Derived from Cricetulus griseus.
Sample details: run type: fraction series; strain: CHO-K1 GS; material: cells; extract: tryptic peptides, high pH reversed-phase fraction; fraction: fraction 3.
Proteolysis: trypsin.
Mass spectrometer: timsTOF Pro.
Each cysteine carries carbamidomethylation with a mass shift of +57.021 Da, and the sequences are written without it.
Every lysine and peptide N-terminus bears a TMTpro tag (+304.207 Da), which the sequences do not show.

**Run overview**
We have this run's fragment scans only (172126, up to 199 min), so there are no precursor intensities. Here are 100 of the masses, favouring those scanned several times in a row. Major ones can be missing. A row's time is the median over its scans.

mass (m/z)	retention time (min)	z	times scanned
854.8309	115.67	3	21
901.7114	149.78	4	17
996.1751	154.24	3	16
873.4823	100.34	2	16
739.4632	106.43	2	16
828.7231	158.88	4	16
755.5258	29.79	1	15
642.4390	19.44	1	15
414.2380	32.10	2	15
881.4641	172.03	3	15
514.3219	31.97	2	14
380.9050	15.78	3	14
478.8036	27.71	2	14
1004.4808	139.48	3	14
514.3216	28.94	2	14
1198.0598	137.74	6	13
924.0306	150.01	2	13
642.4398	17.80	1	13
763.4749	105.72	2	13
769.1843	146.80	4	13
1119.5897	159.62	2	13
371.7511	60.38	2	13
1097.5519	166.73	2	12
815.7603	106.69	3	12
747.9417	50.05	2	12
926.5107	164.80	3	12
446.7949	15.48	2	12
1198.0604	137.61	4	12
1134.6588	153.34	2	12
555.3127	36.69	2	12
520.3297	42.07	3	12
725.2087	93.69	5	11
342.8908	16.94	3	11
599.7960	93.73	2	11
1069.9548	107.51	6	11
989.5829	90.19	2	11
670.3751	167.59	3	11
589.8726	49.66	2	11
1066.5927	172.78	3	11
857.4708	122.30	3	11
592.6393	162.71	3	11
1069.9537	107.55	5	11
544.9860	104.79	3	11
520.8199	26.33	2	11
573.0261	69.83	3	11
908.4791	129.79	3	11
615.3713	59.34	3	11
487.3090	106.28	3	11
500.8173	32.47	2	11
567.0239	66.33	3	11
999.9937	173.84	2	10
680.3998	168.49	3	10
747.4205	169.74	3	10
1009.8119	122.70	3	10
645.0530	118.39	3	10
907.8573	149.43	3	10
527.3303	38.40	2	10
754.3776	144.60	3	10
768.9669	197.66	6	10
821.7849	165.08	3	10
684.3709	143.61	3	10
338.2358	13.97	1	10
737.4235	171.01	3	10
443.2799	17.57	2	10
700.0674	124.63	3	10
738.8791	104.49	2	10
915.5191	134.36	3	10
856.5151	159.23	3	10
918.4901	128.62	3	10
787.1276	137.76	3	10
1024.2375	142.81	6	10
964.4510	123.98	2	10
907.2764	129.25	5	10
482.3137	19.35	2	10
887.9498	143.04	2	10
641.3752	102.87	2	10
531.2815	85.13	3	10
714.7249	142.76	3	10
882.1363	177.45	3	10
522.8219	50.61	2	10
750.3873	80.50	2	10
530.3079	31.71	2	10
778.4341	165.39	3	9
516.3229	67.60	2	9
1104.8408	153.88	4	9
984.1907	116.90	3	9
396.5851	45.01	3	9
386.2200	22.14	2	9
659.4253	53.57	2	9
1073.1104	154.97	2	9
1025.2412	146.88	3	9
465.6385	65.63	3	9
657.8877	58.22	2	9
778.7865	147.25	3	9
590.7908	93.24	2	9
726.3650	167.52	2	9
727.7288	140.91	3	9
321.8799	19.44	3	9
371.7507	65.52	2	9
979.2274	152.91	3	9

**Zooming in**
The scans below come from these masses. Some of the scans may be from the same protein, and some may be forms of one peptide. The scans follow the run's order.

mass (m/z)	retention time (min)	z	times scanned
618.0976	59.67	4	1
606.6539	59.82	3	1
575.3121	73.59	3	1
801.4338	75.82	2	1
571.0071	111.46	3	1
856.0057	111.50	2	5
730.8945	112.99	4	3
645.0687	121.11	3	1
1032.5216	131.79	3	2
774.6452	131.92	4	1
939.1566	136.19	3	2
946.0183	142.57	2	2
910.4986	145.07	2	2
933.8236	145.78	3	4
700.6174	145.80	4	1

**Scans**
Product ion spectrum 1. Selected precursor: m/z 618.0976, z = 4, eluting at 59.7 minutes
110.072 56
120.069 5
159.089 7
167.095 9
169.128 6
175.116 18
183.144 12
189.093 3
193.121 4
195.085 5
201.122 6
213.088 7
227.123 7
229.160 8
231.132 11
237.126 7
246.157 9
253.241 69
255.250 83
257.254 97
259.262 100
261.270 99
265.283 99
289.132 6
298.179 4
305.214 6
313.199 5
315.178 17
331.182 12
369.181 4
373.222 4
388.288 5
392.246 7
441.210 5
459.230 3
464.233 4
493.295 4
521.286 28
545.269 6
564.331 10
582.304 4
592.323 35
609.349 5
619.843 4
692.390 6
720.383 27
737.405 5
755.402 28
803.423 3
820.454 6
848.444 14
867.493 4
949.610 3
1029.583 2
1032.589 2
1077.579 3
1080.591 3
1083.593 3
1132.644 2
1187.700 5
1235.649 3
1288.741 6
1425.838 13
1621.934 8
Peaks accounted for: y_1 +R = 175.116, y_2 +A = 246.157, y_5 +SPD = 545.269, y_7 +PL = 755.402, y_8 +K = 1187.700, y_9 +T = 1288.741, y_10 +H = 1425.838, y_12 +PV = 1621.934, b_1 +S = 392.246, b_2 +E = 521.286, b_3 +A = 592.323, b_4 +Q = 720.383, b_5 +Q = 848.444, y_4-NH3 = 441.210, y_7-H2O = 737.405, b_8-H2O^2 = 582.304, a_2 = 493.295, a_3 = 564.331, a_4 = 692.390, immonium H = 110.072, whole tag = 305.214
Best match: SEAQQPVHTKPLSPDAR (confidence 0.99)
Protein: LIM domain and actin binding 1 (Lima1, G3HX69)

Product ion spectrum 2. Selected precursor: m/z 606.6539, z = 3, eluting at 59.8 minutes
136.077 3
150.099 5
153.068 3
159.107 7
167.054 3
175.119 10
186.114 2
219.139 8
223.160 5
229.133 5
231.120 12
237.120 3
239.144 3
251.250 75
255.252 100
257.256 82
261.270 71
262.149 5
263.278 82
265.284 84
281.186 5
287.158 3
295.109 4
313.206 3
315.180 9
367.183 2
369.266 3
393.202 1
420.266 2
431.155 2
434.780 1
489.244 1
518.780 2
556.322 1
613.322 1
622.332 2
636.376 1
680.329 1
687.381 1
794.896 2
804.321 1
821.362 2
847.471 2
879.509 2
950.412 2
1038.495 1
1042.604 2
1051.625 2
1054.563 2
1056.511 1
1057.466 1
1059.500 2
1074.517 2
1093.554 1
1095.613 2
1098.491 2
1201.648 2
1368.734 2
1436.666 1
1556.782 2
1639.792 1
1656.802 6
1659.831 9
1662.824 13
Peaks accounted for: y_1 +R = 175.119, y_2 +S = 262.149, y_7 = 821.362, y_8 +E = 950.412, b_1^2 +K = 369.266, b_2^2 +M = 434.780, b_4^2 +EN = 556.322, b_8 = 1556.782, y_7-NH3 = 804.321
Best match: KMENCLGDSR (confidence 0.90)
Protein: LIM domain and actin binding 1 (Lima1, G3HX69)

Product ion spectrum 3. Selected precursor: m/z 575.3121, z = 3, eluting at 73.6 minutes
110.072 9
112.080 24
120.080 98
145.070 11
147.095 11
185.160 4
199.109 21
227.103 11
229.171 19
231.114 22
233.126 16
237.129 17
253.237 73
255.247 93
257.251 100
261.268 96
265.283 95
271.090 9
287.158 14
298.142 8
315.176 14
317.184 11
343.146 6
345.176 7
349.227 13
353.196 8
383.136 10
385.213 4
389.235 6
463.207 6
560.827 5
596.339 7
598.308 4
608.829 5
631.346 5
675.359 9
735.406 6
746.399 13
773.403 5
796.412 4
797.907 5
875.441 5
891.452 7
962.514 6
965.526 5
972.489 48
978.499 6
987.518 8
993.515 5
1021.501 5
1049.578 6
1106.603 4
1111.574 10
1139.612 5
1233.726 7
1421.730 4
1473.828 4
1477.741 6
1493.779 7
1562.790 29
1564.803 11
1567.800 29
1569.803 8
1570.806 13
Peaks accounted for: y_3 +QCR = 463.207, y_5 +VI = 675.359, y_6 +A = 746.399, y_7 +E = 875.441, y_8 +P = 972.489, b_3 +FGS = 596.339, b_7 = 1049.578, y_9-NH3 = 1111.574, b_4-NH3 = 735.406, immonium F = 120.080
Best match: FGSRPEAVIQCR (confidence 0.99)
Protein: LIM domain and actin binding 1 (Lima1, G3HX69)

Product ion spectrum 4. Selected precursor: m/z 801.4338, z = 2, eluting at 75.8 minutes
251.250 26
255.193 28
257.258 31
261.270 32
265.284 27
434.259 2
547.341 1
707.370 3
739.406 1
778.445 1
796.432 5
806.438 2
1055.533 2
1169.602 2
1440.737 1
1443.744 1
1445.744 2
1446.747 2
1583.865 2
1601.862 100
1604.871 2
Peaks accounted for: y_3 +CQK = 739.406, y_4 +G = 796.432, y_6 +CV = 1055.533, b_1 +E = 434.259, b_2 +I = 547.341, b_3 +C = 707.370, b_4 +V = 806.438, a_4 = 778.445, p = 1601.862
Best match: EICVGCQK (confidence 0.90)
Protein: LIM domain and actin binding 1 (Lima1, G3HX69)

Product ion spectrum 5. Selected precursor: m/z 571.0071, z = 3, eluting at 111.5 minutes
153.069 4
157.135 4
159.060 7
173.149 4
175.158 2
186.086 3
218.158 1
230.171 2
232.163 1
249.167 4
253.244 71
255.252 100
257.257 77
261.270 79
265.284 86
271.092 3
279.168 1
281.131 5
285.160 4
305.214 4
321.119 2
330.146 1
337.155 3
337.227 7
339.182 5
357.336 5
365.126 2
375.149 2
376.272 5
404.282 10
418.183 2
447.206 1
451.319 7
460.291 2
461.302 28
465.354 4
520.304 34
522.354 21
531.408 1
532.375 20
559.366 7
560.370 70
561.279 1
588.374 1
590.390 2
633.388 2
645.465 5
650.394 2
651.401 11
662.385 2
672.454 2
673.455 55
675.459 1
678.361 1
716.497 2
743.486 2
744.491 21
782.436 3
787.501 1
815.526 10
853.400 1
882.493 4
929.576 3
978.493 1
Peaks accounted for: y_1 +K = 451.319, y_2 +A = 522.354, y_3 +E = 651.401, y_4 +M = 782.436, b_1 +V = 404.282, b_2 +G = 461.302, b_3 +V = 560.370, b_4 +L = 673.455, b_5 +A = 744.491, b_6 +A = 815.526, b_7 +N = 929.576, y_3-H2O = 633.388, a_3 = 532.375, a_5 = 716.497, whole tag = 305.214
Best match: VGVLAANMEAK (confidence 0.99)
Protein: LIM domain and actin binding 1 (Lima1, G3HX69)

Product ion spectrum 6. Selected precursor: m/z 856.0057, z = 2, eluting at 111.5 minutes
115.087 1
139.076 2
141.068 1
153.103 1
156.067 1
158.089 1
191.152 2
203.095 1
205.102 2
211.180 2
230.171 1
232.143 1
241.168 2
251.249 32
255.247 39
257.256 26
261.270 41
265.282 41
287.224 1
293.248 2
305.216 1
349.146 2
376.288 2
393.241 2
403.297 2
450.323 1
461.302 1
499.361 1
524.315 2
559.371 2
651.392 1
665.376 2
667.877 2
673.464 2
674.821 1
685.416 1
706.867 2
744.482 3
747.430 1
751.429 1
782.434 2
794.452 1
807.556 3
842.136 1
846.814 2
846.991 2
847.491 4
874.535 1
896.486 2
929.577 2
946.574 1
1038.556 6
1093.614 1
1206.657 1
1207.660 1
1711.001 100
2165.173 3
Same neutral mass as scan 5, at another charge and at about the same time. The peaks in common include scan 5's b_2, b_4, b_5, b_7, y_3 and y_4.
Peaks accounted for: y_3 +EAK = 651.392, y_4 +M = 782.434, y_5 +N = 896.486, y_7 +AA = 1038.556, b_2 +VG = 461.302, b_4 +VL = 673.464, b_5 +A = 744.482, b_7 +AN = 929.577, a_1 = 376.288, p-H2O^2 = 846.991, p-NH3^2 = 847.491, p = 1711.001, whole tag = 305.216
Best match: VGVLAANMEAK (confidence 0.90)
Protein: LIM domain and actin binding 1 (Lima1, G3HX69)

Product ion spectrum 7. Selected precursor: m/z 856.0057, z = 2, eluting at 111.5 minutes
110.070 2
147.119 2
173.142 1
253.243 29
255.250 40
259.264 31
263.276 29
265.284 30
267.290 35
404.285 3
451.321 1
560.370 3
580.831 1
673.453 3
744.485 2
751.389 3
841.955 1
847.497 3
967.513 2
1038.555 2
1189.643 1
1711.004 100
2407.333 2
The same precursor as scan 6 and at about the same time. Recurring here: that scan's b_4, b_5 and y_7.
Peaks accounted for: y_1 +K = 451.321, y_6 = 967.513, y_7 +A = 1038.555, b_1 +V = 404.285, b_3 +GV = 560.370, b_4 +L = 673.453, b_5 +A = 744.485, b_9 = 1189.643, p-NH3^2 = 847.497, p = 1711.004
Best match: VGVLAANMEAK (confidence 0.90)
Protein: LIM domain and actin binding 1 (Lima1, G3HX69)

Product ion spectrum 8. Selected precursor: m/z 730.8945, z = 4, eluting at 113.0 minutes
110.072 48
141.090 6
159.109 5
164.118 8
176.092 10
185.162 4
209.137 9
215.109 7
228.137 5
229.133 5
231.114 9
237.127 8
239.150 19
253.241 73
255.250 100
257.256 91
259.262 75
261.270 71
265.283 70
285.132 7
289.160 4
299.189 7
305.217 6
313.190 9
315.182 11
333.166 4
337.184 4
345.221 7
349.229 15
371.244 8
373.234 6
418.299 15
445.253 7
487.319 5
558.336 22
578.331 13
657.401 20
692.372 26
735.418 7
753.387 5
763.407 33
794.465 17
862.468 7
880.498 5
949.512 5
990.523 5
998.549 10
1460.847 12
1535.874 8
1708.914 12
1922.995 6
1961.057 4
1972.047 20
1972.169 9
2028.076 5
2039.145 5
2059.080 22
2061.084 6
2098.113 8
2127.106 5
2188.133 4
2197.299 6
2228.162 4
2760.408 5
Peaks accounted for: y_4 = 445.253, y_5 +I = 558.336, y_6 +V = 657.401, y_7 +H = 794.465, y_9 +GF = 998.549, y_13^2 = 880.498, y_15 +PD = 1972.047, y_16 +S = 2059.080, b_1 +I = 418.299, b_2 +C = 578.331, b_3 +N = 692.372, b_4 +A = 763.407, b_5 +V = 862.468, b_6 +S = 949.512, b_10 = 1708.914, b_12 +VD = 1922.995, b_13^2 +G = 990.523, b_14 +F = 2127.106, a_4 = 735.418, immonium H = 110.072, whole tag = 305.217
Best match: ICNAVSPDKDVDGFHVINVGR (confidence 0.99)
Protein: Bifunctional methylenetetrahydrofolate dehydrogenase/cyclohydrolase, mitochondrial (Mthfd2, G3I4A7)

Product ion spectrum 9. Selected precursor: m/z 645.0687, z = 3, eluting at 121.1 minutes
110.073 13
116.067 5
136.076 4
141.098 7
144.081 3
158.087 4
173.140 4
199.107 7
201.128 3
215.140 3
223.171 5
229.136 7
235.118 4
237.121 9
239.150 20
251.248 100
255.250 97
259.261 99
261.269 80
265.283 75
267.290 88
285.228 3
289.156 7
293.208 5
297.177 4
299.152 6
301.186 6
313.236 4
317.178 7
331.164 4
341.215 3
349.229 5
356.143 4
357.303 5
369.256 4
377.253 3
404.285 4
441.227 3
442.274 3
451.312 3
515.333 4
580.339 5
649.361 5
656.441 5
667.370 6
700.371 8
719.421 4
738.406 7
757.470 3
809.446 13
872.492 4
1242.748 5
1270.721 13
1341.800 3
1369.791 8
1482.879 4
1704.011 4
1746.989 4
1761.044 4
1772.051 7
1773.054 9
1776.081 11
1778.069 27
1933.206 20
Peaks accounted for: y_1 +K = 451.312, b_1 +V = 404.285, b_8 = 1270.721, b_9 +V = 1369.791, b_10 +L = 1482.879, b_3-NH3 = 656.441, b_4-NH3^2 = 377.253, a_9 = 1341.800
Best match: VLRPEELEVLK (confidence 0.90)
Protein: Bifunctional methylenetetrahydrofolate dehydrogenase/cyclohydrolase, mitochondrial (Mthfd2, G3I4A7)

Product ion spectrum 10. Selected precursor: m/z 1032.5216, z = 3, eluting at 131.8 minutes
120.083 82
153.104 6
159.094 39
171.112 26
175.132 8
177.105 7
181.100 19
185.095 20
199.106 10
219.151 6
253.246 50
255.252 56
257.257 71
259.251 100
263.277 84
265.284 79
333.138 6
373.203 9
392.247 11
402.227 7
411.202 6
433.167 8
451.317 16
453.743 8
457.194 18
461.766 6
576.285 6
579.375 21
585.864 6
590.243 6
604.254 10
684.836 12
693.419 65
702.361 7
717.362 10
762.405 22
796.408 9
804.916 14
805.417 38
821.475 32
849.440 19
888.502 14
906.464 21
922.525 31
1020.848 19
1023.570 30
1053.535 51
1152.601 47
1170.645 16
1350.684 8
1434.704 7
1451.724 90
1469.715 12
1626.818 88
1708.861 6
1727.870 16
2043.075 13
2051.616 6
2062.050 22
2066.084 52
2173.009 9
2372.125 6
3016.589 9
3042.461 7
Peaks accounted for: y_1 +K = 451.317, y_2 +Q = 579.375, y_3 +N = 693.419, y_4 +Q = 821.475, y_5 +T = 922.525, y_5^2 = 461.766, y_6 +T = 1023.570, y_7 +F = 1170.645, y_11 = 1626.818, y_12 +T = 1727.870, b_1 +S = 392.247, b_4 +PSW = 762.405, b_5 +S = 849.440, b_6 +G = 906.464, b_7 +F = 1053.535, b_8 +V = 1152.601, b_11 +DTT = 1469.715, y_11-H2O^2 = 804.916, b_11-H2O = 1451.724, int. TP-CO = 171.112, int. TP = 199.106, int. PTEE = 457.194, immonium F = 120.083, immonium W = 159.094
Best match: SPSWSGFVDTTPTEEFTTQNQK (confidence 0.99)
Protein: LIM domain and actin binding 1 (Lima1, G3HX69)

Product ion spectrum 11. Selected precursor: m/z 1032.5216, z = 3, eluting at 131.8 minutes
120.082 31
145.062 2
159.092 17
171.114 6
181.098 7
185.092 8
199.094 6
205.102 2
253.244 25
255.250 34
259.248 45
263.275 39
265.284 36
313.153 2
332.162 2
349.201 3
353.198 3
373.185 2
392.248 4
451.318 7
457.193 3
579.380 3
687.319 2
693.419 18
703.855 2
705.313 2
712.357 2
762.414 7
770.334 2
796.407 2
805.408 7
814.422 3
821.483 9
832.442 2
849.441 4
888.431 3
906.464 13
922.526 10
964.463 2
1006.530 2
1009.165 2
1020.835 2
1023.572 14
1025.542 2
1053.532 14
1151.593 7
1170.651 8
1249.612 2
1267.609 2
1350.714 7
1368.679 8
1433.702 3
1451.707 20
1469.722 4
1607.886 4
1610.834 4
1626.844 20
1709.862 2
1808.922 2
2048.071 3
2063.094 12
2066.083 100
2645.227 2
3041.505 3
Same precursor as scan 10 and at about the same time. Shared peaks include scan 10's y_1, y_2, y_3, y_4, y_5, y_6, y_7 and y_11.
Peaks accounted for: y_1 +K = 451.318, y_2 +Q = 579.380, y_3 +N = 693.419, y_4 +Q = 821.483, y_5 +T = 922.526, y_6 +T = 1023.572, y_7 +F = 1170.651, y_11 = 1626.844, b_1 +S = 392.248, b_4 +PSW = 762.414, b_5 +S = 849.441, b_6 +G = 906.464, b_7 +F = 1053.532, b_9 +VD = 1267.609, b_10 +T = 1368.679, b_11 +T = 1469.722, b_21 = 2645.227, y_6-NH3 = 1006.530, y_11-NH3^2 = 805.408, y_12-H2O = 1709.862, b_9-H2O = 1249.612, b_11-H2O = 1451.707, a_7 = 1025.542, int. PTEE = 457.193, int. PTEEFT = 705.313, immonium F = 120.082, immonium W = 159.092
Best match: SPSWSGFVDTTPTEEFTTQNQK (confidence 0.99)
Protein: LIM domain and actin binding 1 (Lima1, G3HX69)

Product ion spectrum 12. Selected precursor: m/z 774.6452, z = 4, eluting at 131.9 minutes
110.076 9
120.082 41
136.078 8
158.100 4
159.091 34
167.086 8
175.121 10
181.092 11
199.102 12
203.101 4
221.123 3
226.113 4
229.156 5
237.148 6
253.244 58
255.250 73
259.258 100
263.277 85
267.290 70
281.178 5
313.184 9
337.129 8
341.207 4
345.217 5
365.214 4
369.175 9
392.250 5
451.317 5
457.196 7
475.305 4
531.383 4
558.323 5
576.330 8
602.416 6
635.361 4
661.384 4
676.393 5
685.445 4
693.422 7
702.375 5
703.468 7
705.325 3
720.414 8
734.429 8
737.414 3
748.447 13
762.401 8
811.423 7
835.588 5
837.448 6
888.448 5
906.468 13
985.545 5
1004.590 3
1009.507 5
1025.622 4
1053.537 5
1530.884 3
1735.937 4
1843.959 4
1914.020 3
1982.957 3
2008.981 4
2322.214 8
The same neutral mass as scan 10, at another charge and at about the same time. The peaks in common include that scan's b_1, b_4, b_6, b_7, y_1 and y_3.
Peaks accounted for: y_1 +K = 451.317, y_3 +NQ = 693.422, b_1 +S = 392.250, b_3 +PS = 576.330, b_4 +W = 762.401, b_6 +SG = 906.468, b_7 +F = 1053.537, y_3-NH3 = 676.393, b_3-H2O = 558.323, b_6-H2O = 888.448, immonium F = 120.082, immonium W = 159.091
Best match: SPSWSGFVDTTPTEEFTTQNQK (confidence 0.90)
Protein: LIM domain and actin binding 1 (Lima1, G3HX69)

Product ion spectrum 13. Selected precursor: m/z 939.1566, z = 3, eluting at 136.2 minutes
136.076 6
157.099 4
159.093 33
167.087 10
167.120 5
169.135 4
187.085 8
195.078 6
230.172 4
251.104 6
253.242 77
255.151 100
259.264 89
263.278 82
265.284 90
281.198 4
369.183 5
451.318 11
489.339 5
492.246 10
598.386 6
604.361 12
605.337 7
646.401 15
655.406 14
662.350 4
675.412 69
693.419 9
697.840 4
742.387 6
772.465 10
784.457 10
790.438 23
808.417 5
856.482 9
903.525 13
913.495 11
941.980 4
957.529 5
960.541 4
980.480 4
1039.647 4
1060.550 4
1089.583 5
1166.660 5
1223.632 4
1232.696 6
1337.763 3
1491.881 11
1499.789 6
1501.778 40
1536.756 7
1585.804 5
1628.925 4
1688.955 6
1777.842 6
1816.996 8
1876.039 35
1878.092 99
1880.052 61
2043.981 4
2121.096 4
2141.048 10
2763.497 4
Peaks accounted for: y_1 +K = 451.318, y_2 +F = 598.386, y_3 +G = 655.406, y_4 +E = 784.457, y_5 +E = 913.495, y_6 +M(+15.99) = 1060.550, y_17 = 2043.981, y_18 +P = 2141.048, b_2 +IA = 489.339, b_3 +W = 675.412, b_4 +P = 772.465, b_8 = 1166.660, y_13-CH4SO = 1585.804, immonium W = 159.093
Best match: IAWPPPAELGSSGSTM(+15.99)EEGFK (confidence 0.99)
Protein: LIM domain and actin binding 1 (Lima1, G3HX69)

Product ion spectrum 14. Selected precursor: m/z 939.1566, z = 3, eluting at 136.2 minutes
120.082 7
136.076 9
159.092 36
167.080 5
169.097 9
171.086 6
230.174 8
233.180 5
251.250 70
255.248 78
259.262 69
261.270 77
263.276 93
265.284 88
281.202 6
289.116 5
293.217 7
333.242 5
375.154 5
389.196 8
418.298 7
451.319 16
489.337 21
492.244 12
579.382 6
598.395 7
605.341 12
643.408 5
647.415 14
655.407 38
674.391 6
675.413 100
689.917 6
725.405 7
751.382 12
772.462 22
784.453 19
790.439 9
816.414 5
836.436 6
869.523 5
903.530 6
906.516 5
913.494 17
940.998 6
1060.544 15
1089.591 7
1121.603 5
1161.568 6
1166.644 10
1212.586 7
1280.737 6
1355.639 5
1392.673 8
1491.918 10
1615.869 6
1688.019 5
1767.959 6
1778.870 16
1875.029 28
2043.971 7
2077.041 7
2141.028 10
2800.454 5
Same precursor as scan 13 and at about the same time. Recurring here: scan 13's y_1, y_2, y_3, y_4, y_5, y_6, y_17 and y_18.
Peaks accounted for: y_1 +K = 451.319, y_2 +F = 598.395, y_3 +G = 655.407, y_4 +E = 784.453, y_5 +E = 913.494, y_6 +M(+15.99) = 1060.544, y_7 +T = 1161.568, y_10 +SGS = 1392.673, y_14 = 1778.870, y_17 +PPA = 2043.971, y_18 +P = 2141.028, b_1 +I = 418.298, b_2 +A = 489.337, b_3 +W = 675.413, b_4 +P = 772.462, b_5 +P = 869.523, b_8 +PAE = 1166.644, y_13-H2O^2 = 816.414, y_18-CH4SO = 2077.041, a_3 = 647.415, int. GSSG = 289.116, int. PPPAE = 492.244, immonium F = 120.082, immonium W = 159.092
Best match: IAWPPPAELGSSGSTM(+15.99)EEGFK (confidence 0.99)
Protein: LIM domain and actin binding 1 (Lima1, G3HX69)

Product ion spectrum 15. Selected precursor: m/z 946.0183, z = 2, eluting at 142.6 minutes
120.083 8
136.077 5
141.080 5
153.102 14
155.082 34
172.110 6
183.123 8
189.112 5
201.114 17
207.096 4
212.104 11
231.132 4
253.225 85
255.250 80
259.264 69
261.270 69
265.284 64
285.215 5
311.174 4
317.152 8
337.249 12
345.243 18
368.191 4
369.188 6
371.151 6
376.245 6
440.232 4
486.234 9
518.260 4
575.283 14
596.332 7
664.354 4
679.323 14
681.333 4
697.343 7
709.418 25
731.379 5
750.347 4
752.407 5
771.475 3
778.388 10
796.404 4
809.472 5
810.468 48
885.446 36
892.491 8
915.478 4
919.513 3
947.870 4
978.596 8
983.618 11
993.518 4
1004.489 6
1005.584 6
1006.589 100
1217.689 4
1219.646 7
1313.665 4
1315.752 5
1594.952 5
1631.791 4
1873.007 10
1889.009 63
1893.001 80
Peaks accounted for: y_5 = 518.260, y_6 +G = 575.283, y_8 +GV = 731.379, y_10 +PG = 885.446, b_1 +A = 376.245, b_3 +GY = 596.332, b_4 +I = 709.418, b_5 +T = 810.468, b_7 +PV = 1006.589, b_10 +PGG = 1217.689, a_7 = 978.596, int. PGG = 212.104, int. PGGVG = 368.191, immonium Y = 136.077
Best match: AGYITPVPGGVGPMTVA (confidence 0.99)
Protein: Bifunctional methylenetetrahydrofolate dehydrogenase/cyclohydrolase, mitochondrial (Mthfd2, G3I4A7)

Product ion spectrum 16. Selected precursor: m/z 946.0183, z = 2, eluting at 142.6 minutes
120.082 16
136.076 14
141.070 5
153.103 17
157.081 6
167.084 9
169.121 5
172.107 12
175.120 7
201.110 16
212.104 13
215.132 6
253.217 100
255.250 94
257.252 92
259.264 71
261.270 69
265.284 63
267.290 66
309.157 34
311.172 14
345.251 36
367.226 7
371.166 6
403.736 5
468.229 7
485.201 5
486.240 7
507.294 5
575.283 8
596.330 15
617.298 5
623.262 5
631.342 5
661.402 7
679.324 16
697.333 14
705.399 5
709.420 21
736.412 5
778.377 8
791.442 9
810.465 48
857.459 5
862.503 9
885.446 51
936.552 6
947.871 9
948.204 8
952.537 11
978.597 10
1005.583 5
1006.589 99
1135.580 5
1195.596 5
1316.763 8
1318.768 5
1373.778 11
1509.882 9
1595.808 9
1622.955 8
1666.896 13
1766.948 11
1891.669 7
The same precursor as scan 15 and at about the same time. Recurring here: that scan's b_3, b_4, b_5, b_7, y_6 and y_10.
Peaks accounted for: y_6 = 575.283, y_10 = 885.446, b_3 +AGY = 596.330, b_4 +I = 709.420, b_5 +T = 810.465, b_7 +PV = 1006.589, b_11 = 1316.763, b_12 +G = 1373.778, a_7 = 978.597, int. PGG = 212.104, int. VPGG = 311.172, int. PVPGGV = 507.294, immonium Y = 136.076
Best match: AGYITPVPGGVGPMTVA (confidence 0.70); alternatively other (confidence 0.30)
Protein: Bifunctional methylenetetrahydrofolate dehydrogenase/cyclohydrolase, mitochondrial (Mthfd2, G3I4A7), if the peptide is right

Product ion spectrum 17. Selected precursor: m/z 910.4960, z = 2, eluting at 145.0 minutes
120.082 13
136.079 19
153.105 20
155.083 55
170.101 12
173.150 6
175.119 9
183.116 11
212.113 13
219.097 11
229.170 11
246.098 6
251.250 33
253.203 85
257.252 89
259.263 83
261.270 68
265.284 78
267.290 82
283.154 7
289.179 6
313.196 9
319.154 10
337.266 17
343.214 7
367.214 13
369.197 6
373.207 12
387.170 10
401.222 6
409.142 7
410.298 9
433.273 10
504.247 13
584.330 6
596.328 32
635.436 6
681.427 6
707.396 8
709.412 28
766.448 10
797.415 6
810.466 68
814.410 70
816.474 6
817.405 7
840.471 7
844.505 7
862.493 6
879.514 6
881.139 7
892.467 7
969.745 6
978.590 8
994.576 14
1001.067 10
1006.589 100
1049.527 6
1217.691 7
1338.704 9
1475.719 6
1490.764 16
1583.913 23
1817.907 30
Against scan 15, this peptide measures about 71.04 Da lighter. The peaks in common include that scan's b_3, b_4, b_5, b_7 and b_10. Moved by the same mass: that scan's y_6 to 504.247 (y_5 here), y_10 to 814.410 (y_9 here).
Peaks accounted for: y_5 = 504.247, y_9 = 814.410, b_2 +AG = 433.273, b_3 +Y = 596.328, b_4 +I = 709.412, b_5 +T = 810.466, b_7 +PV = 1006.589, b_10 +PGG = 1217.691, a_4 = 681.427, a_7 = 978.590, int. GPMT = 387.170
Best match: AGYITPVPGGVGPMTV (confidence 0.65); alternatively other (confidence 0.35)
Protein: Bifunctional methylenetetrahydrofolate dehydrogenase/cyclohydrolase, mitochondrial (Mthfd2, G3I4A7), if the peptide is right

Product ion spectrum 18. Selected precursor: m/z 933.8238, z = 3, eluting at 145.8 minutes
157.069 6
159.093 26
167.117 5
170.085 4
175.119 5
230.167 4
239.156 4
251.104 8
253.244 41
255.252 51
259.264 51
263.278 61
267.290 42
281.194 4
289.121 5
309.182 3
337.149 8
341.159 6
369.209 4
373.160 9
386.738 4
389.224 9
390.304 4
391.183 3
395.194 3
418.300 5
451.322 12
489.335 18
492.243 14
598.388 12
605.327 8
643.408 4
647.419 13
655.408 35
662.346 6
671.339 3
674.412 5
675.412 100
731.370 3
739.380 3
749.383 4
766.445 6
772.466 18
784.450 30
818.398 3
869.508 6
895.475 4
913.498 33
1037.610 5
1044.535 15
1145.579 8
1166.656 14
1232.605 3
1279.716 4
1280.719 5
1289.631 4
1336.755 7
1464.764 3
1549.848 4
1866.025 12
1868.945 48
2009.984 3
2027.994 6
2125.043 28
Relative to scan 13, this peptide measures about 16.00 Da lighter. Shared peaks include that scan's b_3, b_4, b_8, y_1, y_2, y_3, y_4 and y_5. Moved by the same mass: scan 13's y_6 to 1044.535, y_17 to 2027.994, y_18 to 2125.043.
Peaks accounted for: y_1 +K = 451.322, y_2 +F = 598.388, y_3 +G = 655.408, y_4 +E = 784.450, y_5 +E = 913.498, y_6 +M = 1044.535, y_7 +T = 1145.579, y_8 +S = 1232.605, y_9 +G = 1289.631, y_17 = 2027.994, y_18 +P = 2125.043, b_1 +I = 418.300, b_2 +A = 489.335, b_3 +W = 675.412, b_4 +P = 772.466, b_5 +P = 869.508, b_7 +PA = 1037.610, b_8 +E = 1166.656, b_9 +L = 1279.716, b_10 +G = 1336.755, y_4-H2O = 766.445, y_5-H2O = 895.475, y_17-H2O = 2009.984, b_13-H2O = 1549.848, b_16-H2O = 1868.945, a_1 = 390.304, a_3 = 647.419, int. PPAE = 395.194, int. PPPAE = 492.243, int. PPPAEL = 605.327, immonium W = 159.093, b_9 iso1 = 1280.719
Best match: IAWPPPAELGSSGSTMEEGFK (confidence 0.99)
Protein: LIM domain and actin binding 1 (Lima1, G3HX69)

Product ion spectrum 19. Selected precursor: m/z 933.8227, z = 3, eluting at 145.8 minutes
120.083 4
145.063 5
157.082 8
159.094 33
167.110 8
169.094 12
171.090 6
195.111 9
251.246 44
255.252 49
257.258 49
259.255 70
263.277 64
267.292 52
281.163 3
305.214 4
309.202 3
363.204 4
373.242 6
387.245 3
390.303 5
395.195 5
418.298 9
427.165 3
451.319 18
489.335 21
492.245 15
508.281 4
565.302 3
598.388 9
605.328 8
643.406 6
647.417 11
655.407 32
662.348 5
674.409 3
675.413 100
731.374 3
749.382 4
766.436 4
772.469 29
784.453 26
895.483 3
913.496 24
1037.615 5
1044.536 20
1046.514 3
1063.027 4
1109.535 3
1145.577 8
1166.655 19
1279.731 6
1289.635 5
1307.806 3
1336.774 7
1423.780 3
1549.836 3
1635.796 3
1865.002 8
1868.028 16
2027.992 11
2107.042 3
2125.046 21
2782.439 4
The same precursor as scan 18 and at about the same time. Shared peaks include that scan's y_3, y_4, y_5, y_6, y_7, y_9, y_17 and y_18.
Peaks accounted for: y_1 +K = 451.319, y_2 +F = 598.388, y_3 +G = 655.407, y_4 +E = 784.453, y_5 +E = 913.496, y_6 +M = 1044.536, y_7 +T = 1145.577, y_9 +GS = 1289.635, y_17 = 2027.992, y_18 +P = 2125.046, y_18^2 = 1063.027, b_1 +I = 418.298, b_2 +A = 489.335, b_3 +W = 675.413, b_4 +P = 772.469, b_7 +PPA = 1037.615, b_8 +E = 1166.655, b_9 +L = 1279.731, b_11 +GS = 1423.780, y_4-H2O = 766.436, y_5-H2O = 895.483, y_18-H2O = 2107.042, b_13-H2O = 1549.836, a_1 = 390.303, a_3 = 647.417, int. PP = 195.111, int. PPPA = 363.204, int. PPAE = 395.195, int. PPPAE = 492.245, int. PPAELG = 565.302, int. PPPAEL = 605.328, immonium F = 120.083, immonium W = 159.094, whole tag = 305.214
Best match: IAWPPPAELGSSGSTMEEGFK (confidence 0.99)
Protein: LIM domain and actin binding 1 (Lima1, G3HX69)

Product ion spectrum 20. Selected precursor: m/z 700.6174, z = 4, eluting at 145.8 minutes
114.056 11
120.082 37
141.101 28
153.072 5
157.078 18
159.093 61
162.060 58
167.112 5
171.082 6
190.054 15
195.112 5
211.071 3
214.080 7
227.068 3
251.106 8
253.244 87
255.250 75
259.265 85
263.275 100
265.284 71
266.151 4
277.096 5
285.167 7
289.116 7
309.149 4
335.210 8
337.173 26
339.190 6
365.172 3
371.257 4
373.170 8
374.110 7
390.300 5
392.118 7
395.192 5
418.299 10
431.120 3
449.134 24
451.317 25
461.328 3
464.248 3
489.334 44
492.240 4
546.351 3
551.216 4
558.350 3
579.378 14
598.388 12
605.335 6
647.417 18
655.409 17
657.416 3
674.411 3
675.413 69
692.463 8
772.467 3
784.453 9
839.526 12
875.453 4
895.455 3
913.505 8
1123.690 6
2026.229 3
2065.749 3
Same neutral mass as scan 19, at another charge and at about the same time. The peaks in common include that scan's b_2, b_3, b_4, y_1, y_2, y_3, y_4 and y_5.
Peaks accounted for: y_1 +K = 451.317, y_2 +F = 598.388, y_3 +G = 655.409, y_4 +E = 784.453, y_5 +E = 913.505, b_1 +I = 418.299, b_2 +A = 489.334, b_3 +W = 675.413, b_4 +P = 772.467, a_1 = 390.300, a_3 = 647.417, int. PPA = 266.151, int. GSSG = 289.116, int. PPAE = 395.192, immonium F = 120.082, immonium W = 159.093
Best match: IAWPPPAELGSSGSTMEEGFK (confidence 0.90)
Protein: LIM domain and actin binding 1 (Lima1, G3HX69)

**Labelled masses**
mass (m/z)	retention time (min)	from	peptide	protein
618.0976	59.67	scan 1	SEAQQPVHTKPLSPDAR	Lima1
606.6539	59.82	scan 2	KMENCLGDSR	Lima1
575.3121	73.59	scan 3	FGSRPEAVIQCR	Lima1
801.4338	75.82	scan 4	EICVGCQK	Lima1
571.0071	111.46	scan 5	VGVLAANMEAK	Lima1
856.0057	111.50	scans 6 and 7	VGVLAANMEAK	Lima1
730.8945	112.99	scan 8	ICNAVSPDKDVDGFHVINVGR	Mthfd2
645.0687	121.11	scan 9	VLRPEELEVLK	Mthfd2
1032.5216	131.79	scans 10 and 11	SPSWSGFVDTTPTEEFTTQNQK	Lima1
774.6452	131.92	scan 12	SPSWSGFVDTTPTEEFTTQNQK	Lima1
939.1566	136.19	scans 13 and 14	IAWPPPAELGSSGSTM(+15.99)EEGFK	Lima1
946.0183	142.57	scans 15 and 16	AGYITPVPGGVGPMTVA	Mthfd2
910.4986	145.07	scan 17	AGYITPVPGGVGPMTV (uncertain)	Mthfd2, if the peptide is right
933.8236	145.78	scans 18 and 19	IAWPPPAELGSSGSTMEEGFK	Lima1
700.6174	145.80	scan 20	IAWPPPAELGSSGSTMEEGFK	Lima1

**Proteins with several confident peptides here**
- Scans 1, 2, 3, 4, 5, 6, 7, 10, 11, 12, 13, 14, 18, 19 and 20: 7 peptides of LIM domain and actin binding 1 (Lima1, G3HX69). These scans cover residues 130-141, 160-169, 350-366, 388-395, 501-511, 530-550 and 704-725 of its 759 residues.
- Scans 8, 9 and 15: 3 peptides of Bifunctional methylenetetrahydrofolate dehydrogenase/cyclohydrolase, mitochondrial (Mthfd2, G3I4A7). These scans cover residues 144-164, 302-318 and 331-341 of its 350 residues. Scans 16 and 17 may belong here too.